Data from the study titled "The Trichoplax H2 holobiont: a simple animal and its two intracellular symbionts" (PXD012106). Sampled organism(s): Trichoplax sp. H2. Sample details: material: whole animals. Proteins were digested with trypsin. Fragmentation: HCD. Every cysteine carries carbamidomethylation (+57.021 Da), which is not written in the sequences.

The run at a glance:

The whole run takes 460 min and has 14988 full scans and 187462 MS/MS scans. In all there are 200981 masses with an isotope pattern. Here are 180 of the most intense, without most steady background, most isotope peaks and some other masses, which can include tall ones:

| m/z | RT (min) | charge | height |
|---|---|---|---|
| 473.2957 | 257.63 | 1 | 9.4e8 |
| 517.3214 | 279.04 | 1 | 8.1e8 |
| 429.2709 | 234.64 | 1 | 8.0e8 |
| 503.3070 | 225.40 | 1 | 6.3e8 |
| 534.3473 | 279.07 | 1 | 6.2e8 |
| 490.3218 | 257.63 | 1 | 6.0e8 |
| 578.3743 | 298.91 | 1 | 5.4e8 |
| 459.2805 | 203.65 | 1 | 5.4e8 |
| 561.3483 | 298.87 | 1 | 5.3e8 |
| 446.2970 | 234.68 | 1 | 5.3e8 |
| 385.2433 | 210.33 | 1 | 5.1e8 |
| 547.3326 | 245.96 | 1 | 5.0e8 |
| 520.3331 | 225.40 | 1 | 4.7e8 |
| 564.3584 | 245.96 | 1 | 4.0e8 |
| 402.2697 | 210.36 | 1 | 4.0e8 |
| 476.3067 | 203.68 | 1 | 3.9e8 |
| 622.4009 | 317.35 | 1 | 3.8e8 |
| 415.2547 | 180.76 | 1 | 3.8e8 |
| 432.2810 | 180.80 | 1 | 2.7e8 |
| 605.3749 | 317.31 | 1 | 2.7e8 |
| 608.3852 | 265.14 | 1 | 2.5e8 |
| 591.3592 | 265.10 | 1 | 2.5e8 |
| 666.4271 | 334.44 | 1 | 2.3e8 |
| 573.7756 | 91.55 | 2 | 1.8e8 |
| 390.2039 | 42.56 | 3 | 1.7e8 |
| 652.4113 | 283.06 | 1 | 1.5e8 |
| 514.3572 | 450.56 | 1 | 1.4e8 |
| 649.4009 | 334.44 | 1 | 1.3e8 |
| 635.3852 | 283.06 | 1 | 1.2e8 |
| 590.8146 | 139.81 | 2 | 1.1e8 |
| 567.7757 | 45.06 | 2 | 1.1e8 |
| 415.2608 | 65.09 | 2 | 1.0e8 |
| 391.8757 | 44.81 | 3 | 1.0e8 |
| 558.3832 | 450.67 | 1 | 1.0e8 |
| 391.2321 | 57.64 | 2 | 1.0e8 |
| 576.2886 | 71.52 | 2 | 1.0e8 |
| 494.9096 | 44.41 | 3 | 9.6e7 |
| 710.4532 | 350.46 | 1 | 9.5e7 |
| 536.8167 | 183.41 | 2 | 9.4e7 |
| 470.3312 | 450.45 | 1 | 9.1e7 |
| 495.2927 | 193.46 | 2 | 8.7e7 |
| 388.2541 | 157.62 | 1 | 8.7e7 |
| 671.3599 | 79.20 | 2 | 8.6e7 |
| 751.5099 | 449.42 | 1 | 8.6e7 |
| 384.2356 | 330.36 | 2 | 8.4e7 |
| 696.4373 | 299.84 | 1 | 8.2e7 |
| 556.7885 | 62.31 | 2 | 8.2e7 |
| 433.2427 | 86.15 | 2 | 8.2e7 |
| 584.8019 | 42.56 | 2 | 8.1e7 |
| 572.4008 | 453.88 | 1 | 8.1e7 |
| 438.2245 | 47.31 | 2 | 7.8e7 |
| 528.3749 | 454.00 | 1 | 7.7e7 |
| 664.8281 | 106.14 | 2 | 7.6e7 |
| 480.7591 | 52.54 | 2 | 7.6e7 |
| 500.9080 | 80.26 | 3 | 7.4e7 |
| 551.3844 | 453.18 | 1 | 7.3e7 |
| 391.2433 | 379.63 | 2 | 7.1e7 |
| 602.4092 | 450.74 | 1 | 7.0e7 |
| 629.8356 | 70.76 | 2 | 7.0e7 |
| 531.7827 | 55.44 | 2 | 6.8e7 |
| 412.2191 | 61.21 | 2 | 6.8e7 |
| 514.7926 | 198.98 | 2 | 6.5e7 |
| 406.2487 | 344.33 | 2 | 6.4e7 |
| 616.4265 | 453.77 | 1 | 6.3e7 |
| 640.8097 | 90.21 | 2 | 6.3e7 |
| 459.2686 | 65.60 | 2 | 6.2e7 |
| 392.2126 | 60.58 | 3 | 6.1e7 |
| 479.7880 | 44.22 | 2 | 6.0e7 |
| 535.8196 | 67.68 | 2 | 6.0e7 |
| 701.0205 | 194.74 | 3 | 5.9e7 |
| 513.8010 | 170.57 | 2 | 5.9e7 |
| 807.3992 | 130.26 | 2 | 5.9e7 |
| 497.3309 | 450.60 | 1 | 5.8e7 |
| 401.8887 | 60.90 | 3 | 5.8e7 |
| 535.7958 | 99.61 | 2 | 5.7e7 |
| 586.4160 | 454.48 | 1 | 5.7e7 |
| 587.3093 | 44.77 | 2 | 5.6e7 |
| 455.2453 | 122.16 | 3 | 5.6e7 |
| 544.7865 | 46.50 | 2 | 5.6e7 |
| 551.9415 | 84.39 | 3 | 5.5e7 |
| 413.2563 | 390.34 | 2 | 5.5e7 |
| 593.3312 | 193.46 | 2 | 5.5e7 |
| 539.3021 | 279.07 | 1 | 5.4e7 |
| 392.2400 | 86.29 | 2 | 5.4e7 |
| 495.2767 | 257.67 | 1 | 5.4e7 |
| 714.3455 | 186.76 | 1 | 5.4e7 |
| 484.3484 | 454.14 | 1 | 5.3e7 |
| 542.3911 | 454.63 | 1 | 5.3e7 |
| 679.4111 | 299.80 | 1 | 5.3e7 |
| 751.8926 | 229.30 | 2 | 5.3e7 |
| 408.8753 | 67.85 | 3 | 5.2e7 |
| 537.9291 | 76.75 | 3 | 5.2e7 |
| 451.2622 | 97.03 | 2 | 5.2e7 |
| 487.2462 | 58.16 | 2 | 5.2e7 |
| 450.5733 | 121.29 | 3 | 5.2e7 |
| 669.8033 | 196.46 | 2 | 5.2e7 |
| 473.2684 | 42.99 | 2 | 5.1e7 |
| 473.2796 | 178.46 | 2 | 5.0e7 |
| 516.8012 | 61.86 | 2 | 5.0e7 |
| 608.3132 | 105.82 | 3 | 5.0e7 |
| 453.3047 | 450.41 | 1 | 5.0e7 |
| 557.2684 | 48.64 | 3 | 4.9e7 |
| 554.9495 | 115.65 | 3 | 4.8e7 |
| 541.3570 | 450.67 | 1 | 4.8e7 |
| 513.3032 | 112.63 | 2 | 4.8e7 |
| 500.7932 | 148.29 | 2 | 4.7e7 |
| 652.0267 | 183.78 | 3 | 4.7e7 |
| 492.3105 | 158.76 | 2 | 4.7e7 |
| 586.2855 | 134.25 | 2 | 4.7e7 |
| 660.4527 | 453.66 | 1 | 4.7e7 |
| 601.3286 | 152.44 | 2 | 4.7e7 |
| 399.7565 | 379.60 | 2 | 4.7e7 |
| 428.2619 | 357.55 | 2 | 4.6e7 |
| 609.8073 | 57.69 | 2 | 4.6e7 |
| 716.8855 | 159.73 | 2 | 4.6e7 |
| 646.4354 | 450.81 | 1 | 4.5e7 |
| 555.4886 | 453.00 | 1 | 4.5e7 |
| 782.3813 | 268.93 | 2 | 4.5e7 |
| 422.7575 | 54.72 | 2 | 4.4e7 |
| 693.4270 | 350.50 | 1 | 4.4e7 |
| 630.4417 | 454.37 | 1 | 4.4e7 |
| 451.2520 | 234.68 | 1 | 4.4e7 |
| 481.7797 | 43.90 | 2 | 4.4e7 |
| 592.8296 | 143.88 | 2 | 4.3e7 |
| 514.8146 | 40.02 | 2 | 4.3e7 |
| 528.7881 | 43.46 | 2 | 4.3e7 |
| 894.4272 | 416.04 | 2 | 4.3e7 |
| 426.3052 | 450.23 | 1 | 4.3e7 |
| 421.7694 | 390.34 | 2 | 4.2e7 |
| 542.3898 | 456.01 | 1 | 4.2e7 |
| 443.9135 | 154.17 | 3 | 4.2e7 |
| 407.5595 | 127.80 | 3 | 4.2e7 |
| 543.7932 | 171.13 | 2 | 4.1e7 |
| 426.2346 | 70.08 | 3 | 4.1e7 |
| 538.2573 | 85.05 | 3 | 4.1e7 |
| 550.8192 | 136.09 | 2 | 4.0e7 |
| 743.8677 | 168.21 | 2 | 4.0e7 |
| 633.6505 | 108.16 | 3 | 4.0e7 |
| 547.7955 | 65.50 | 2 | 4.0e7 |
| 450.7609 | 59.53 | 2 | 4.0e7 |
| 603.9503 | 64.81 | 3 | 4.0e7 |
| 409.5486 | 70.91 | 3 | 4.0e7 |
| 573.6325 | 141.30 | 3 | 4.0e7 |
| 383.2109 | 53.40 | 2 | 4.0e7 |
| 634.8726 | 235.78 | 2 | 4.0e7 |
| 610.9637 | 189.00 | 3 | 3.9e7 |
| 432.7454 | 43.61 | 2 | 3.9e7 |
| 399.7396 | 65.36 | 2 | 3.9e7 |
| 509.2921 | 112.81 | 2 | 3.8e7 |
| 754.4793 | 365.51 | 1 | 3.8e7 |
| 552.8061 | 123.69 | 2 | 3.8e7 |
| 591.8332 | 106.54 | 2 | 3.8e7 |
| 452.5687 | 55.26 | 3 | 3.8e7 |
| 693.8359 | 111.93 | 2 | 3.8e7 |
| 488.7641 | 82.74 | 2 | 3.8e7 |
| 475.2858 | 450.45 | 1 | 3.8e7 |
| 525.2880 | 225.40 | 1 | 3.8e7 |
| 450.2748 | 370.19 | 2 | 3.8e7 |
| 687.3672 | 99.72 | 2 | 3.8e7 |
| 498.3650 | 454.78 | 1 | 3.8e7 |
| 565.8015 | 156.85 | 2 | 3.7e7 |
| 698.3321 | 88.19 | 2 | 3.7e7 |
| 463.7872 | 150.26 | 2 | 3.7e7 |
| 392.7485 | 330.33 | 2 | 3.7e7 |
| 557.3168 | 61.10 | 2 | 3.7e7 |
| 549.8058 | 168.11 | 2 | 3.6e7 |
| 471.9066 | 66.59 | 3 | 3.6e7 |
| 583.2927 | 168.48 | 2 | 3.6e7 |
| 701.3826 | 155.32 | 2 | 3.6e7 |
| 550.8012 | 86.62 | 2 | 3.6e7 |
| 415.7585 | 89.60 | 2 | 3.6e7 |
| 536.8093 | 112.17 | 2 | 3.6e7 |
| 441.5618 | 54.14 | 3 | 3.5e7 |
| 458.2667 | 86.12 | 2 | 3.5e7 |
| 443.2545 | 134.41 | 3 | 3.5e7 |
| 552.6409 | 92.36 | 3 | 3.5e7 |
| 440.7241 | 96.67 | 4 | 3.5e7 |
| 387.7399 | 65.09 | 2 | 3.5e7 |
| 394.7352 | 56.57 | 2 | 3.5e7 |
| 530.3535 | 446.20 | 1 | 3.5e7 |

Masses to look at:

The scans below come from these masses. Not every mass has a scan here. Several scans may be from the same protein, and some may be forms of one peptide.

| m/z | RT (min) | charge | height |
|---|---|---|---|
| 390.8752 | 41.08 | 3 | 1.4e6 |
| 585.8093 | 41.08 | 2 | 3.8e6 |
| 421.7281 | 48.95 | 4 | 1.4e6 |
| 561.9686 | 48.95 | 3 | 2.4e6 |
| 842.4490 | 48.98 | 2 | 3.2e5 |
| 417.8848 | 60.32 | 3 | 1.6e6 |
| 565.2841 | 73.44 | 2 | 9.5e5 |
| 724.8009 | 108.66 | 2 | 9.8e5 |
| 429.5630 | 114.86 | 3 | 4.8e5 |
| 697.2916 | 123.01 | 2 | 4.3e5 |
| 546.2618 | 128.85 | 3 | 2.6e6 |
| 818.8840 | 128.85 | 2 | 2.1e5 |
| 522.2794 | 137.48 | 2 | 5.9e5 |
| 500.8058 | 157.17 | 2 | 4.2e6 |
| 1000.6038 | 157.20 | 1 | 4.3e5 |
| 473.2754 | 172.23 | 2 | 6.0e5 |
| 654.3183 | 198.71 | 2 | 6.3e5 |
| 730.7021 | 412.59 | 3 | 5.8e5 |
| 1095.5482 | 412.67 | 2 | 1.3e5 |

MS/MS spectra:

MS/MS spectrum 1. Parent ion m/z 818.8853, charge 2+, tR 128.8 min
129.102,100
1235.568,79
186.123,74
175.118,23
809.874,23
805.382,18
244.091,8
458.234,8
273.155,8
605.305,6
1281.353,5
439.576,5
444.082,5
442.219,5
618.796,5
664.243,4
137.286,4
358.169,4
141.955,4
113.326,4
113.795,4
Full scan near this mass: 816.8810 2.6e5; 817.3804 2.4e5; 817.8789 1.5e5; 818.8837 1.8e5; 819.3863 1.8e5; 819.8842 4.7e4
Top hit: ESGKPFADAEFPADR, 90%
From: Calpain catalytic domain-containing protein (TRIADDRAFT_36865, B3RIE5, Trichoplax adhaerens)
Peak assignments:
y_1 175.118
internal SGK 273.155
y_4 458.234
y_5 605.305
y_7 805.382
prec-H2O²⁺ 809.874
y_11 1235.568

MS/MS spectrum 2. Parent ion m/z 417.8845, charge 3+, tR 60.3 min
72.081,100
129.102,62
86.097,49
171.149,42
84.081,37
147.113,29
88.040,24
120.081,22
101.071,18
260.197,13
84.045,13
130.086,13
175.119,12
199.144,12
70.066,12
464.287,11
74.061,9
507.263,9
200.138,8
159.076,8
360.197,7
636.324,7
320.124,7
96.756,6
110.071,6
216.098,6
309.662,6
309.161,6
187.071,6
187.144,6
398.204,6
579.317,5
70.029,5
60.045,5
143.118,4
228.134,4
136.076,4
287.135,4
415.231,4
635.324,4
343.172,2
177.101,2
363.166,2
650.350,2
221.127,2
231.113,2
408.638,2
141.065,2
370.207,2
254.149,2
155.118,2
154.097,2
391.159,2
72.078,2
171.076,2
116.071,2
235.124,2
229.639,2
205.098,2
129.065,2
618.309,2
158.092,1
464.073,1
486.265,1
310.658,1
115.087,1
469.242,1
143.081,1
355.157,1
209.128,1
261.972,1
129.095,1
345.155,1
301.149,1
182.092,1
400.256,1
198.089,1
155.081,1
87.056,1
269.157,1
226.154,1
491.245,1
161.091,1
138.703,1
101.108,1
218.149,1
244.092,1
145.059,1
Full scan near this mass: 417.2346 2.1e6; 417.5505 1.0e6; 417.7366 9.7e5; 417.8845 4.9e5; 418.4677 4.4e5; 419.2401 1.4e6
Top hit: AKTNADADGFIK picked at isotope +1, 90%
From: dihydrolipoyl dehydrogenase (TRIADDRAFT_63944, B3RY02, Trichoplax adhaerens)
Peak assignments:
y_1²⁺ 74.061
imm K-NH3 84.081
imm L/I 86.097
imm N 87.056
imm D 88.040
imm K 101.108
imm F 120.081
y_1-H2O 129.102
y_1-NH3 130.086
y_1 147.113
b_2 200.138
b_5-NH3²⁺ 235.124
internal ADG 244.092
y_2 260.197
internal TNA 287.135
b_6²⁺ 301.149
internal DGF 320.124
internal ADGF 391.159
b_4-NH3 398.204
b_4 415.231
y_4 464.287
b_5-NH3 469.242
b_5 486.265
y_5 579.317
y_6 650.350

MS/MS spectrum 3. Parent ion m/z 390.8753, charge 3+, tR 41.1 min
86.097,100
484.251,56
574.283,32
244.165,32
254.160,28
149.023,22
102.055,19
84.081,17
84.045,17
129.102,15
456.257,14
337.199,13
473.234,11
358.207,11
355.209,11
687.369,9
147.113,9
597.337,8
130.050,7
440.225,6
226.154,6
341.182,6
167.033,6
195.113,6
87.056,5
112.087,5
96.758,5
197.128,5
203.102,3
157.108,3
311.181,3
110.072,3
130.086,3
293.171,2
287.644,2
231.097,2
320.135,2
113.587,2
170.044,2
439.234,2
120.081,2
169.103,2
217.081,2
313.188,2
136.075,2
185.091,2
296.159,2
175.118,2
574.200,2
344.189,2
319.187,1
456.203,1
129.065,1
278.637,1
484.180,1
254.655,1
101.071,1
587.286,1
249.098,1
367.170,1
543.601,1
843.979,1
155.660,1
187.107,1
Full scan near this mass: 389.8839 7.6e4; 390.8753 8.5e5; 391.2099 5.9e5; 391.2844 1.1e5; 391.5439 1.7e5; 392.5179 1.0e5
Top hit: RPTEITDNPK, 99%
From: Calpain catalytic domain-containing protein (TRIADDRAFT_36865, B3RIE5, Trichoplax adhaerens)
Peak assignments:
imm E-H2O 84.045
imm K-NH3 84.081
imm L/I 86.097
imm N 87.056
imm E 102.055
imm R-NH3 112.087
y_1-H2O 129.102
y_1-NH3 130.086
y_1 147.113
b_3-H2O²⁺ 169.103
internal TE-CO 203.102
internal TD 217.081
y_2-H2O 226.154
internal TE 231.097
y_2 244.165
b_2 254.160
y_5-H2O²⁺ 278.637
y_5²⁺ 287.644
b_3-H2O 337.199
y_3-NH3 341.182
y_6²⁺ 344.189
b_3 355.209
y_3 358.207
y_4-NH3 456.203
a_4 456.257
y_4 473.234
b_4 484.251
y_5 574.283
b_5 597.337
y_6 687.369

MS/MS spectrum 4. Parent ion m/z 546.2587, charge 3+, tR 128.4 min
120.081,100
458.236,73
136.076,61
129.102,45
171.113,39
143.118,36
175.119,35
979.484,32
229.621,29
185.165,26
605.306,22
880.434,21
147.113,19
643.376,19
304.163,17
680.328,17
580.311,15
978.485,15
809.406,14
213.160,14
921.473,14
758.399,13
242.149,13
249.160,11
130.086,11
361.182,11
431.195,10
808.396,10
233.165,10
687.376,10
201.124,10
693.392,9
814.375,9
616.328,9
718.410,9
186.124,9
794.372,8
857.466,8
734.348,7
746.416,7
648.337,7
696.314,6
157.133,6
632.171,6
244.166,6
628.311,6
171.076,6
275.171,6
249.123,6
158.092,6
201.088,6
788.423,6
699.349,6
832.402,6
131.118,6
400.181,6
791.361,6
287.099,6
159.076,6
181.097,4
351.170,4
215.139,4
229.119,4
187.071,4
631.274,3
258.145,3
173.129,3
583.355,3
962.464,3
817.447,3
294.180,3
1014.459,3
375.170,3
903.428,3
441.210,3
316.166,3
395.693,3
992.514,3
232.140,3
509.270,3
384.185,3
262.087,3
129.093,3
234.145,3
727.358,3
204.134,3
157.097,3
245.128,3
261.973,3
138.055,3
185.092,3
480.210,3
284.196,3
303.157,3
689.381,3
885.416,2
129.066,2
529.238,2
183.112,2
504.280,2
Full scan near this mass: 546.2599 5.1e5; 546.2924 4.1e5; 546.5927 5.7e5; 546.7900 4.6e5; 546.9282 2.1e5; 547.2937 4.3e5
The same neutral mass as scan 1, at another charge and at about the same time. Recurring here: that scan's y_1, y_4 and y_5.
Top hit: ESGKPFADAEFPADR, 90%
From: Calpain catalytic domain-containing protein (TRIADDRAFT_36865, B3RIE5, Trichoplax adhaerens)
Peak assignments:
imm F 120.081
y_1-NH3 158.092
y_1 175.119
y_3²⁺ 181.097
y_4²⁺ 229.621
y_5²⁺ 303.157
internal PFA 316.166
y_3 361.182
b_4-H2O 384.185
internal PFAD 431.195
y_4-NH3 441.210
y_4 458.236
y_5 605.306
b_6-H2O 628.311
internal PFADAE 631.274
b_7-H2O 699.349
y_6 734.348
b_8-H2O 814.375
b_9-H2O 885.416
b_9 903.428
b_10-H2O 1014.459

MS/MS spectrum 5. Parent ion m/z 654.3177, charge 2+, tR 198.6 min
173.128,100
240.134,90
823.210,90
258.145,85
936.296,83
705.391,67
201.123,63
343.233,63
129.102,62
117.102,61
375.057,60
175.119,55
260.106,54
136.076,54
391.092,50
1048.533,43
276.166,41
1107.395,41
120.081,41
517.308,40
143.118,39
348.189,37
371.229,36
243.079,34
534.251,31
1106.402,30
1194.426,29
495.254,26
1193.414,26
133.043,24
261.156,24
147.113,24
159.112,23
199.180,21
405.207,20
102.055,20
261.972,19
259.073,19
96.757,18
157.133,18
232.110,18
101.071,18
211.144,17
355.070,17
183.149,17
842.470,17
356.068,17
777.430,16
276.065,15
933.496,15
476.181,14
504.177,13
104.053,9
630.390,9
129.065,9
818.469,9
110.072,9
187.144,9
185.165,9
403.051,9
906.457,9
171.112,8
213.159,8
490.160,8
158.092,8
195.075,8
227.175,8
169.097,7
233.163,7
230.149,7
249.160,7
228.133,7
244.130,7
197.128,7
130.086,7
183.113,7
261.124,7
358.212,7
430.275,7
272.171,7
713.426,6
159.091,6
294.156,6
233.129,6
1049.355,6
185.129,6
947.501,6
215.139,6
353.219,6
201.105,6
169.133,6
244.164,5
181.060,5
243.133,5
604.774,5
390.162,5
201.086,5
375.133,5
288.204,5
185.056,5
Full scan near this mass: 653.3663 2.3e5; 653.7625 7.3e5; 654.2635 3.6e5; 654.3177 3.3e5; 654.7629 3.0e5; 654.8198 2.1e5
Top hit: VCDDLPLFSNK, 99%
From: Calpain catalytic domain-containing protein (TRIADDRAFT_36865, B3RIE5, Trichoplax adhaerens)
Peak assignments:
imm F 120.081
y_1-H2O 129.102
y_1-NH3 130.086
imm C(cam) 133.043
y_1 147.113
a_2 232.110
y_2-NH3 244.130
b_2 260.106
y_2 261.156
y_3 348.189
b_3 375.133
b_4 490.160
y_4 495.254
y_10²⁺ 604.774
y_6 705.391
y_7 818.469
y_8 933.496
y_9 1048.533

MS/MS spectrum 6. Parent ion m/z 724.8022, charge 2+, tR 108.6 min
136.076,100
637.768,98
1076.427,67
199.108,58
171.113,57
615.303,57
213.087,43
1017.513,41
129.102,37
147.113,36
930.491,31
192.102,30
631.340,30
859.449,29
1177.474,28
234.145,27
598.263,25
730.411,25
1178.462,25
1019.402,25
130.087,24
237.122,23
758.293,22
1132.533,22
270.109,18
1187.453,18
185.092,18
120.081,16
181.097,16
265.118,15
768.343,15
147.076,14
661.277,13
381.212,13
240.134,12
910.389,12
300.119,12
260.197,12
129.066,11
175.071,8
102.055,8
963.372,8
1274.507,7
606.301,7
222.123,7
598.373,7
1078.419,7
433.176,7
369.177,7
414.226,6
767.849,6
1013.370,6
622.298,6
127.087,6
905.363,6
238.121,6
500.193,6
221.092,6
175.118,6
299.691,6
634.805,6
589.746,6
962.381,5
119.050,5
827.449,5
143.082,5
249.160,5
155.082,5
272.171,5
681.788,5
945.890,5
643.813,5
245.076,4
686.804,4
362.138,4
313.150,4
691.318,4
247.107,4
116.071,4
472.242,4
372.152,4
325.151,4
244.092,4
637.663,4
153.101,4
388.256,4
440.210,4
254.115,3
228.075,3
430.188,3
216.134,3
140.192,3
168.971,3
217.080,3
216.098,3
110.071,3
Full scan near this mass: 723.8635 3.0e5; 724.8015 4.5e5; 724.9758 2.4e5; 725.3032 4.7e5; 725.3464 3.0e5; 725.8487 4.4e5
Top hit: SSPTGGGFCGCFSK, 99%
From: Calpain catalytic domain-containing protein (TRIADDRAFT_36865, B3RIE5, Trichoplax adhaerens)
Peak assignments:
imm F 120.081
y_1-H2O 129.102
y_1-NH3 130.087
a_2 147.076
y_1 147.113
b_2 175.071
internal TGG 216.098
y_2-H2O 216.134
y_2 234.145
b_3-H2O 254.115
internal PTGG 313.150
y_3 381.212
b_5 430.188
y_5 598.263
y_12²⁺ 637.768
y_6 758.293
y_7 905.363
y_8 962.381
y_9 1019.402
y_10 1076.427
y_11 1177.474
Looks chimeric with: YGPDSAEVNEQIK, charge 2, m/z 725.35; its peaks: b_2 221.092, y_2 260.197, y_3 388.256, y_5 631.340, y_6 730.411, y_7 859.449, y_8 930.491, y_9 1017.513

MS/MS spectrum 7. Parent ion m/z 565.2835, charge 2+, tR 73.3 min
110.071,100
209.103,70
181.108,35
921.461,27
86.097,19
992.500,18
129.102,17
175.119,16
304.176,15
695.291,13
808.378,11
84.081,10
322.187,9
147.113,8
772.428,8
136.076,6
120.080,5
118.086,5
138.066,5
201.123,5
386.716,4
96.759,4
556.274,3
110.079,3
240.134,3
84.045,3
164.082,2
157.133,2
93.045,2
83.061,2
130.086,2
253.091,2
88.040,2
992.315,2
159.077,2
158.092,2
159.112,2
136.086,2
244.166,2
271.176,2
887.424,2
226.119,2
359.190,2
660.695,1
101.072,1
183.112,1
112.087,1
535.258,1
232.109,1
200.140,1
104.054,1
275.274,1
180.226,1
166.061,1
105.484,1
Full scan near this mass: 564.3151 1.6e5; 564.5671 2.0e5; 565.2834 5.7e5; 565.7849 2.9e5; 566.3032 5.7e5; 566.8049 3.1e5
Top hit: HALICCSIR, 99%
From: Calpain catalytic domain-containing protein (TRIADDRAFT_36865, B3RIE5, Trichoplax adhaerens)
Peak assignments:
imm L/I 86.097
imm H 110.071
imm R-NH3 112.087
y_1-NH3 158.092
y_1 175.119
a_2 181.108
internal SI-H2O 183.112
internal SI 201.123
b_2 209.103
y_2-NH3 271.176
b_3-H2O 304.176
b_3 322.187
prec-H2O²⁺ 556.274
y_5 695.291
y_6 808.378
y_7 921.461
y_8 992.500

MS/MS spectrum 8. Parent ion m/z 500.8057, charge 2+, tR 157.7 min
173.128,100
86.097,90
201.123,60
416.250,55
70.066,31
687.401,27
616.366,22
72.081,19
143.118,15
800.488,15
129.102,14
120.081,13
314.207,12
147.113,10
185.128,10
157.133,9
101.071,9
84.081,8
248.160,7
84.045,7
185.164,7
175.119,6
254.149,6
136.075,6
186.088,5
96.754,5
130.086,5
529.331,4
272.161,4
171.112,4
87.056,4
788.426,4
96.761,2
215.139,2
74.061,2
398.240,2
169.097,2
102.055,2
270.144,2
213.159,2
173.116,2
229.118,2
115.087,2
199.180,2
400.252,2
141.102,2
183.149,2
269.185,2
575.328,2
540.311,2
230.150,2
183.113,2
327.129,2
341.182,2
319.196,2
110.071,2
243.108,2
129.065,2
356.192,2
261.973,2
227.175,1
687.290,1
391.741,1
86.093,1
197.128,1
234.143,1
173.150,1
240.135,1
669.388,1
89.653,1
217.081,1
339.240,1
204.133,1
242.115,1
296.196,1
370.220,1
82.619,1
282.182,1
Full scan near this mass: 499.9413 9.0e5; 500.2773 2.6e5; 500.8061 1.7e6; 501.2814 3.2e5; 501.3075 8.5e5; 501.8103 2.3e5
Top hit: SLLASIPATK, 99%
From: acetyl-CoA C-acetyltransferase (TRIADDRAFT_60963, B3S9M7, Trichoplax adhaerens)
Peak assignments:
imm P 70.066
imm T 74.061
imm K-NH3 84.081
imm L/I 86.097
y_1-H2O 129.102
y_1-NH3 130.086
internal PA-CO 141.102
y_1 147.113
internal LA-CO 157.133
internal PA 169.097
a_2 173.128
b_2-H2O 183.113
internal LA 185.128
internal LL-CO 199.180
b_2 201.123
internal LL 227.175
y_2-H2O 230.150
y_2 248.160
internal LAS-H2O 254.149
internal PAT 270.144
internal LAS 272.161
internal IPA 282.182
b_3-H2O 296.196
b_3 314.207
y_3 319.196
y_8-H2O²⁺ 391.741
y_4-H2O 398.240
y_4 416.250
y_5 529.331
y_6 616.366
y_7-H2O 669.388
y_7 687.401
y_8 800.488

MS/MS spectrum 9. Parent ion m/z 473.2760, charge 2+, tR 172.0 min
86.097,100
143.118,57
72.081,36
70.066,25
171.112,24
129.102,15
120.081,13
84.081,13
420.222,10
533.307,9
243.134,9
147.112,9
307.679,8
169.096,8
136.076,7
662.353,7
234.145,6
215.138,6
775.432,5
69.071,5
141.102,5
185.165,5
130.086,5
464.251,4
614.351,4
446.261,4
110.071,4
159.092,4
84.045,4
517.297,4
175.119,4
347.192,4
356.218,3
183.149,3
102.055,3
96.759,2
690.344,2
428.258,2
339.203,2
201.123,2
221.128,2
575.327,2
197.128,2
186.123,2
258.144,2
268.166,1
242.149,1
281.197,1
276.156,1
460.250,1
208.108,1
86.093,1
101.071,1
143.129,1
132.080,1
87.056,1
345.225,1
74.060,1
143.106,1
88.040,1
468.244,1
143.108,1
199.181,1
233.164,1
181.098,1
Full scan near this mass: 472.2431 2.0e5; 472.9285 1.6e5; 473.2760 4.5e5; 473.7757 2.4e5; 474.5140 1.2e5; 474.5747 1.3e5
Top hit: AVIEIWSK, 90%
From: Calpain catalytic domain-containing protein (TRIADDRAFT_36865, B3RIE5, Trichoplax adhaerens)
Peak assignments:
imm V 72.081
imm E-H2O 84.045
imm K-NH3 84.081
imm L/I 86.097
imm E 102.055
y_1-H2O 129.102
y_1-NH3 130.086
a_2 143.118
y_1 147.112
imm W 159.092
b_2 171.112
internal IE-CO 215.138
y_2 234.145
internal IE 243.134
internal IEI 356.218
y_3 420.222
y_4 533.307
y_5 662.353
y_6 775.432

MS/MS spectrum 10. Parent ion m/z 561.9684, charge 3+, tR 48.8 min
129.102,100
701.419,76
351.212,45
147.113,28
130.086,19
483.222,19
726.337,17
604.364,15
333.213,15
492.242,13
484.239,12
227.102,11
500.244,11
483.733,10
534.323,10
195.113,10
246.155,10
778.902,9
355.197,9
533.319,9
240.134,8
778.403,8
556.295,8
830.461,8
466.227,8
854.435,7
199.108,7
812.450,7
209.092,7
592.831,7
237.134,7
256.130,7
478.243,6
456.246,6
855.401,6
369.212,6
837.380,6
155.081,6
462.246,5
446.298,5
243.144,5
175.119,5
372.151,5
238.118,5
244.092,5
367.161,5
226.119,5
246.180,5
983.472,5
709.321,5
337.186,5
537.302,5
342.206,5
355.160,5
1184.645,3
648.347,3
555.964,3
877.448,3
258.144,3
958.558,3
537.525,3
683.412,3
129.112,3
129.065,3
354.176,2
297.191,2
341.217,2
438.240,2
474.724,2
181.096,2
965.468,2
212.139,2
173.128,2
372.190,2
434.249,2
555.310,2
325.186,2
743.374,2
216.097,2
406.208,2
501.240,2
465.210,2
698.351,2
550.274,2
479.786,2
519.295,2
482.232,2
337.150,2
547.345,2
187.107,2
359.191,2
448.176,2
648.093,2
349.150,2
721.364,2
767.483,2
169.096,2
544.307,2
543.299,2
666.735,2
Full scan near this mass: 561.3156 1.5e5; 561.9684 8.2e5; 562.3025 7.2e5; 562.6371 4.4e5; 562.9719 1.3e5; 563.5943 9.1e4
Top hit: KNEQPEKEPGTLSVK, 99%
From: Calpain catalytic domain-containing protein (TRIADDRAFT_36865, B3RIE5, Trichoplax adhaerens)
Peak assignments:
y_1-H2O 129.102
y_1-NH3 130.086
y_1 147.113
internal PG 155.081
internal SV-H2O 169.096
internal SV 187.107
internal PE-CO 199.108
internal PE-H2O 209.092
internal NE-CO 216.097
b_2-NH3 226.119
internal PE 227.102
internal PGT-H2O 238.118
internal EK-H2O 240.134
b_2 243.144
internal NE 244.092
y_2 246.180
internal PGT 256.130
internal EK 258.144
y_3 333.213
internal PEK-H2O 337.186
y_7-H2O²⁺ 342.206
y_7²⁺ 351.212
b_3-H2O 354.176
b_3-NH3 355.160
internal PEK 355.197
internal GTLS 359.191
internal PGTL 369.212
internal NEQ 372.151
b_3 372.190
y_12³⁺ 438.240
y_4 446.298
internal PGTLS 456.246
y_9²⁺ 479.786
b_4-H2O 482.232
b_4-NH3 483.222
b_8-NH3²⁺ 483.733
internal PEKE 484.239
b_8²⁺ 492.242
b_4 500.244
y_10²⁺ 544.307
y_5 547.345
internal PGTLSV 555.310
prec-H2O³⁺ 555.964
prec-NH3³⁺ 556.295
y_11²⁺ 592.831
y_6 604.364
y_12-NH3²⁺ 648.347
y_7-H2O 683.412
a_6 698.351
y_7 701.419
b_6-NH3 709.321
b_6 726.337
y_14²⁺ 778.403
y_14²⁺ M+1 778.902
y_8-H2O 812.450
y_8 830.461
b_7 854.435
y_9 958.558
b_8-H2O 965.468
b_8 983.472
y_11 1184.645

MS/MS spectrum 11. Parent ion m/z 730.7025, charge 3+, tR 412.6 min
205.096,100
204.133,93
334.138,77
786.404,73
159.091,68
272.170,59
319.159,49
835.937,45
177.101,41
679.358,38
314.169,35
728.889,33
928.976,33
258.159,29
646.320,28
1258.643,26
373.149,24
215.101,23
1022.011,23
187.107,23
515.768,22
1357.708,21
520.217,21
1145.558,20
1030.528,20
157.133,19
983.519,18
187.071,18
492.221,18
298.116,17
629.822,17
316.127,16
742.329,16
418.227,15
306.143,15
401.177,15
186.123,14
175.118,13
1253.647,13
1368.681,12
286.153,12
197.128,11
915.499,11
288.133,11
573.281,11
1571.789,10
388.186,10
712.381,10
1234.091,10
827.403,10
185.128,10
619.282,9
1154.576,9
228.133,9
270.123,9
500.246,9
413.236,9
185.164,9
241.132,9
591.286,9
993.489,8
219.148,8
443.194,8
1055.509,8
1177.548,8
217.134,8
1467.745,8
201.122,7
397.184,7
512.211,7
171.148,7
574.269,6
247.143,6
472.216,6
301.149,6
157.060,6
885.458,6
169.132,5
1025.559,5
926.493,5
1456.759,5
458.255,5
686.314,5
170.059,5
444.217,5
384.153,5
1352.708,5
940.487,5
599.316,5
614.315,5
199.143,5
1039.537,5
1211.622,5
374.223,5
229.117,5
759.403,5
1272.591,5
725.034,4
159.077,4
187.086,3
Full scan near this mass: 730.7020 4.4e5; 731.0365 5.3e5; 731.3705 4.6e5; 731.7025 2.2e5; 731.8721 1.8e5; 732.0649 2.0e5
Top hit: FGEWVDVVIDDRLPMVDGK, 99%
From: Calpain catalytic domain-containing protein (TRIADDRAFT_36865, B3RIE5, Trichoplax adhaerens)
Peak assignments:
internal GE-CO 159.077
imm W 159.091
internal VV-CO 171.148
a_2 177.101
y_2-H2O 186.123
internal GE 187.071
b_2-H2O 187.086
y_2-NH3 187.107
internal VV 199.143
internal ID-CO 201.122
y_2 204.133
b_2 205.096
internal VD 215.101
internal ID 229.117
internal WV-CO 258.159
internal WV 286.153
y_3-H2O 301.149
a_3 306.143
internal VDV 314.169
b_3-H2O 316.127
y_3 319.159
b_3 334.138
internal GEW 373.149
internal WVD 401.177
internal VDVV 413.236
y_4 418.227
internal PMVD 443.194
y_8²⁺ 458.255
internal GEWV 472.216
a_4 492.221
internal WVDV 500.246
y_9²⁺ 515.768
b_4 520.217
y_10²⁺ 573.281
a_5 591.286
b_5 619.282
y_11²⁺ 629.822
y_6 646.320
y_12²⁺ 679.358
y_13²⁺ 728.889
y_7 759.403
y_14²⁺ 786.404
y_15²⁺ 835.937
y_8 915.499
y_16²⁺ 928.976
y_17²⁺ 993.489
y_18²⁺ 1022.011
y_9 1030.528
y_10 1145.558
y_11 1258.643
y_12 1357.708
y_14 1571.789

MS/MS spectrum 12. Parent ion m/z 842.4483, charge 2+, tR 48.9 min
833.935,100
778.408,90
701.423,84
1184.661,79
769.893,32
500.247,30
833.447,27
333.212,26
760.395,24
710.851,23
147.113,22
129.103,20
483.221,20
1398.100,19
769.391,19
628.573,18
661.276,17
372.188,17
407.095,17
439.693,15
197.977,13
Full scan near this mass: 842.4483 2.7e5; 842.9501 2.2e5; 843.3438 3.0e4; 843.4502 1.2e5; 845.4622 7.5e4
The same neutral mass as scan 10, in a different charge state and at about the same time. The peaks in common include scan 10's b_3, b_4, y_1, y_3, y_7, y_11 and y_14²⁺.
Top hit: KNEQPEKEPGTLSVK, 90%
From: Calpain catalytic domain-containing protein (TRIADDRAFT_36865, B3RIE5, Trichoplax adhaerens)
Peak assignments:
y_1-H2O 129.103
y_1 147.113
y_3 333.212
b_3 372.188
b_4-NH3 483.221
b_4 500.247
y_7 701.423
b_13-H2O²⁺ 710.851
b_14-H2O²⁺ 760.395
b_14²⁺ 769.391
y_14-NH3²⁺ 769.893
y_14²⁺ 778.408
prec-H2O²⁺ 833.447
prec-NH3²⁺ 833.935
y_11 1184.661

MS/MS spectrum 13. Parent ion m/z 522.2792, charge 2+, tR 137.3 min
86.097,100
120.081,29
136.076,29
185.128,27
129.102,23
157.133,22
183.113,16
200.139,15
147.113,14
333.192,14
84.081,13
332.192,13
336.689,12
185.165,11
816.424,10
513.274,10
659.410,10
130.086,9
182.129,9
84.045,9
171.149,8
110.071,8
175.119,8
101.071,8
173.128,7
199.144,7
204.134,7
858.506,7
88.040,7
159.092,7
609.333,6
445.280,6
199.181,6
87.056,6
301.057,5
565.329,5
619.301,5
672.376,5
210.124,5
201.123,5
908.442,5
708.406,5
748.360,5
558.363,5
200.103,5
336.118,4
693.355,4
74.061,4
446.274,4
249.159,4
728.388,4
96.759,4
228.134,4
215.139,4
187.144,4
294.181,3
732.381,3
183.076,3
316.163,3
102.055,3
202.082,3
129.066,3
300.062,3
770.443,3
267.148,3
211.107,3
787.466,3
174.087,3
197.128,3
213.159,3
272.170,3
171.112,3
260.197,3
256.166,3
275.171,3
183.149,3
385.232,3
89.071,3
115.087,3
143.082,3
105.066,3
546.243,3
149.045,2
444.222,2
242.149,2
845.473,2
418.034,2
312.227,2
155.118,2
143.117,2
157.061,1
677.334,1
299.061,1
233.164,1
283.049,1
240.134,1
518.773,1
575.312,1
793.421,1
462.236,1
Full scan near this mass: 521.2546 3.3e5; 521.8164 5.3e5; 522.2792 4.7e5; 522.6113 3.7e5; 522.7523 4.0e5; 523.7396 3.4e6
Top hit: QVSGPLEWK, 99%
From: Calpain catalytic domain-containing protein (TRIADDRAFT_36865, B3RIE5, Trichoplax adhaerens)
Peak assignments:
imm E-H2O 84.045
imm K-NH3 84.081
imm L/I 86.097
a_1 101.071
imm E 102.055
y_1-H2O 129.102
y_1-NH3 130.086
y_1 147.113
imm W 159.092
a_2 200.139
b_2-H2O 210.124
b_2-NH3 211.107
b_2 228.134
y_2-NH3 316.163
y_2 333.192
y_5²⁺ 336.689
y_3-H2O 444.222
y_3 462.236
prec-H2O²⁺ 513.274
y_4 575.312
y_5 672.376
b_7-H2O 693.355
y_7 816.424
Looks chimeric with: LAAQTLLGAGK, charge 2, m/z 521.82; its peaks: b_2 185.128, y_2 204.134, b_3 256.166, y_3 275.171, y_4 332.192, y_5 445.280, y_6 558.363, y_7 659.410, y_8 787.466, y_9 858.506

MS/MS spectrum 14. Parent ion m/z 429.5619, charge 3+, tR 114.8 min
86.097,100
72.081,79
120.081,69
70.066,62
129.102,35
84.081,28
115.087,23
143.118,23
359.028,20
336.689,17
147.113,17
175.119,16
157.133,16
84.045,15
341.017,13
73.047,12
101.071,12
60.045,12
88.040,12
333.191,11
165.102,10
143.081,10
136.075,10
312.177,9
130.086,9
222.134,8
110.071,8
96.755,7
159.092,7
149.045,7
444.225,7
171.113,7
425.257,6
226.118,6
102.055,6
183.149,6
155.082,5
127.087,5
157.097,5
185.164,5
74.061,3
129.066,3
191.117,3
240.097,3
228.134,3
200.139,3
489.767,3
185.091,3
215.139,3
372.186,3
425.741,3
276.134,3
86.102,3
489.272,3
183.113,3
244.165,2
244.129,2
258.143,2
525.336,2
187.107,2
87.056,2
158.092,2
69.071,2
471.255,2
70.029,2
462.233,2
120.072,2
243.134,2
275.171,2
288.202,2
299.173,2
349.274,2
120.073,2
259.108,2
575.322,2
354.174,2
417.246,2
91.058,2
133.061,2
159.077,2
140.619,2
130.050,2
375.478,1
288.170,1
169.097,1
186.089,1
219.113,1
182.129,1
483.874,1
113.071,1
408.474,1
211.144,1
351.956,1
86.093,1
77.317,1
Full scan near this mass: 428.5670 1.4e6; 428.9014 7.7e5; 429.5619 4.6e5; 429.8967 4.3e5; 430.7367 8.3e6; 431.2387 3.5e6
Compared with scan 13, the neutral mass is about 243.12 Da heavier. Recurring here: scan 13's y_1, y_2, y_3, y_4 and y_5²⁺. Moved by the same mass: that scan's b_2 to 471.255 (b_4 here).
Top hit: DKQVSGPLEWK, 99%
From: Calpain catalytic domain-containing protein (TRIADDRAFT_36865, B3RIE5, Trichoplax adhaerens)
Peak assignments:
imm S 60.045
imm P 70.066
imm V 72.081
y_1²⁺ 74.061
imm E-H2O 84.045
imm K-NH3 84.081
imm L/I 86.097
a_1 88.040
imm Q 101.071
imm E 102.055
internal GP-CO 127.087
y_1-H2O 129.102
y_1-NH3 130.086
y_1 147.113
internal GP 155.082
imm W 159.092
internal VS-H2O 169.097
internal PL-CO 183.149
internal VS 187.107
internal QV-CO 200.139
internal PL 211.144
internal LE-CO 215.139
b_2-H2O 226.118
internal QV 228.134
internal LE 243.134
b_2 244.129
y_2 333.191
y_5²⁺ 336.689
b_3-H2O 354.174
b_3 372.186
y_3-H2O 444.225
y_3 462.233
b_4 471.255
y_4 575.322

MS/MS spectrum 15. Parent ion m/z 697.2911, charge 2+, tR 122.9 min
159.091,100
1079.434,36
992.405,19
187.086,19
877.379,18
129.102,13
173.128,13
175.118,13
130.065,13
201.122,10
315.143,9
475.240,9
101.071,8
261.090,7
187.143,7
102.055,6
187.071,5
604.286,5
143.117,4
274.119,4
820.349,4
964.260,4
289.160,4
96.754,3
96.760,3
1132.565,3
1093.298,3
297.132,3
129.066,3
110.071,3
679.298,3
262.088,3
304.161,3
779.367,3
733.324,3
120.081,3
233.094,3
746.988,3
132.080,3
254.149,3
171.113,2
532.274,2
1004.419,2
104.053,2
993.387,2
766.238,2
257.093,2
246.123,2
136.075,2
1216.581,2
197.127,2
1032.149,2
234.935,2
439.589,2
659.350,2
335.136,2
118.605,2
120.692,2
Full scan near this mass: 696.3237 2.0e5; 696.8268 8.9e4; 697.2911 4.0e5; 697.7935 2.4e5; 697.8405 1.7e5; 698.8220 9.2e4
Top hit: GAWSDGSEEWNR, 99%
From: Calpain catalytic domain-containing protein (TRIADDRAFT_36865, B3RIE5, Trichoplax adhaerens)
Peak assignments:
a_2 101.071
imm E 102.055
b_2 129.066
imm W 159.091
y_1 175.118
internal WS-CO 246.123
internal WS 274.119
y_2 289.160
b_3-H2O 297.132
b_3 315.143
y_3 475.240
y_4 604.286
y_5 733.324
y_6 820.349
y_7 877.379
y_8 992.405
y_9 1079.434

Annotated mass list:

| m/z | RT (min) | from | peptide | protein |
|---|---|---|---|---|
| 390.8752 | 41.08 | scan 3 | RPTEITDNPK | Calpain catalytic domain-containing protein (B3RIE5) |
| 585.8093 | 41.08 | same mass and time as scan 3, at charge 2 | RPTEITDNPK | Calpain catalytic domain-containing protein (B3RIE5) |
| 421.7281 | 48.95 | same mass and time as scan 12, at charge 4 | KNEQPEKEPGTLSVK | Calpain catalytic domain-containing protein (B3RIE5) |
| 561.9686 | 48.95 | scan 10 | KNEQPEKEPGTLSVK | Calpain catalytic domain-containing protein (B3RIE5) |
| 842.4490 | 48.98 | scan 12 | KNEQPEKEPGTLSVK | Calpain catalytic domain-containing protein (B3RIE5) |
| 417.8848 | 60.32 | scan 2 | AKTNADADGFIK picked at isotope +1 | dihydrolipoyl dehydrogenase (B3RY02) |
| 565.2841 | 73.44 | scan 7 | HALICCSIR | Calpain catalytic domain-containing protein (B3RIE5) |
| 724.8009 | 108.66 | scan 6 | SSPTGGGFCGCFSK | Calpain catalytic domain-containing protein (B3RIE5) |
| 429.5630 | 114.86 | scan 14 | DKQVSGPLEWK | Calpain catalytic domain-containing protein (B3RIE5) |
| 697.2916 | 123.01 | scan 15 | GAWSDGSEEWNR | Calpain catalytic domain-containing protein (B3RIE5) |
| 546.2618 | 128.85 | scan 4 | ESGKPFADAEFPADR | Calpain catalytic domain-containing protein (B3RIE5) |
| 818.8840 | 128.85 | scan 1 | ESGKPFADAEFPADR | Calpain catalytic domain-containing protein (B3RIE5) |
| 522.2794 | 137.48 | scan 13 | QVSGPLEWK | Calpain catalytic domain-containing protein (B3RIE5) |
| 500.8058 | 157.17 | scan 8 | SLLASIPATK | acetyl-CoA C-acetyltransferase (B3S9M7) |
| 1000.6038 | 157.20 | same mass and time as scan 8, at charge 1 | SLLASIPATK | acetyl-CoA C-acetyltransferase (B3S9M7) |
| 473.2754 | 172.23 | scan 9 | AVIEIWSK | Calpain catalytic domain-containing protein (B3RIE5) |
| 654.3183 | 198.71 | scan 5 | VCDDLPLFSNK | Calpain catalytic domain-containing protein (B3RIE5) |
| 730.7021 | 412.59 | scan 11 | FGEWVDVVIDDRLPMVDGK | Calpain catalytic domain-containing protein (B3RIE5) |
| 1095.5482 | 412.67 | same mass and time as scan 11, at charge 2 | FGEWVDVVIDDRLPMVDGK | Calpain catalytic domain-containing protein (B3RIE5) |

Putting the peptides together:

- Scans 1, 3, 4, 5, 6, 7, 9, 10, 11, 12, 13, 14 and 15: 11 peptides of Calpain catalytic domain-containing protein (TRIADDRAFT_36865, B3RIE5, Trichoplax adhaerens). These scans cover residues 23-37, 45-65, 130-148, 226-234, 294-305, 499-512, 580-587, 609-619 and 623-637 of its 647 residues.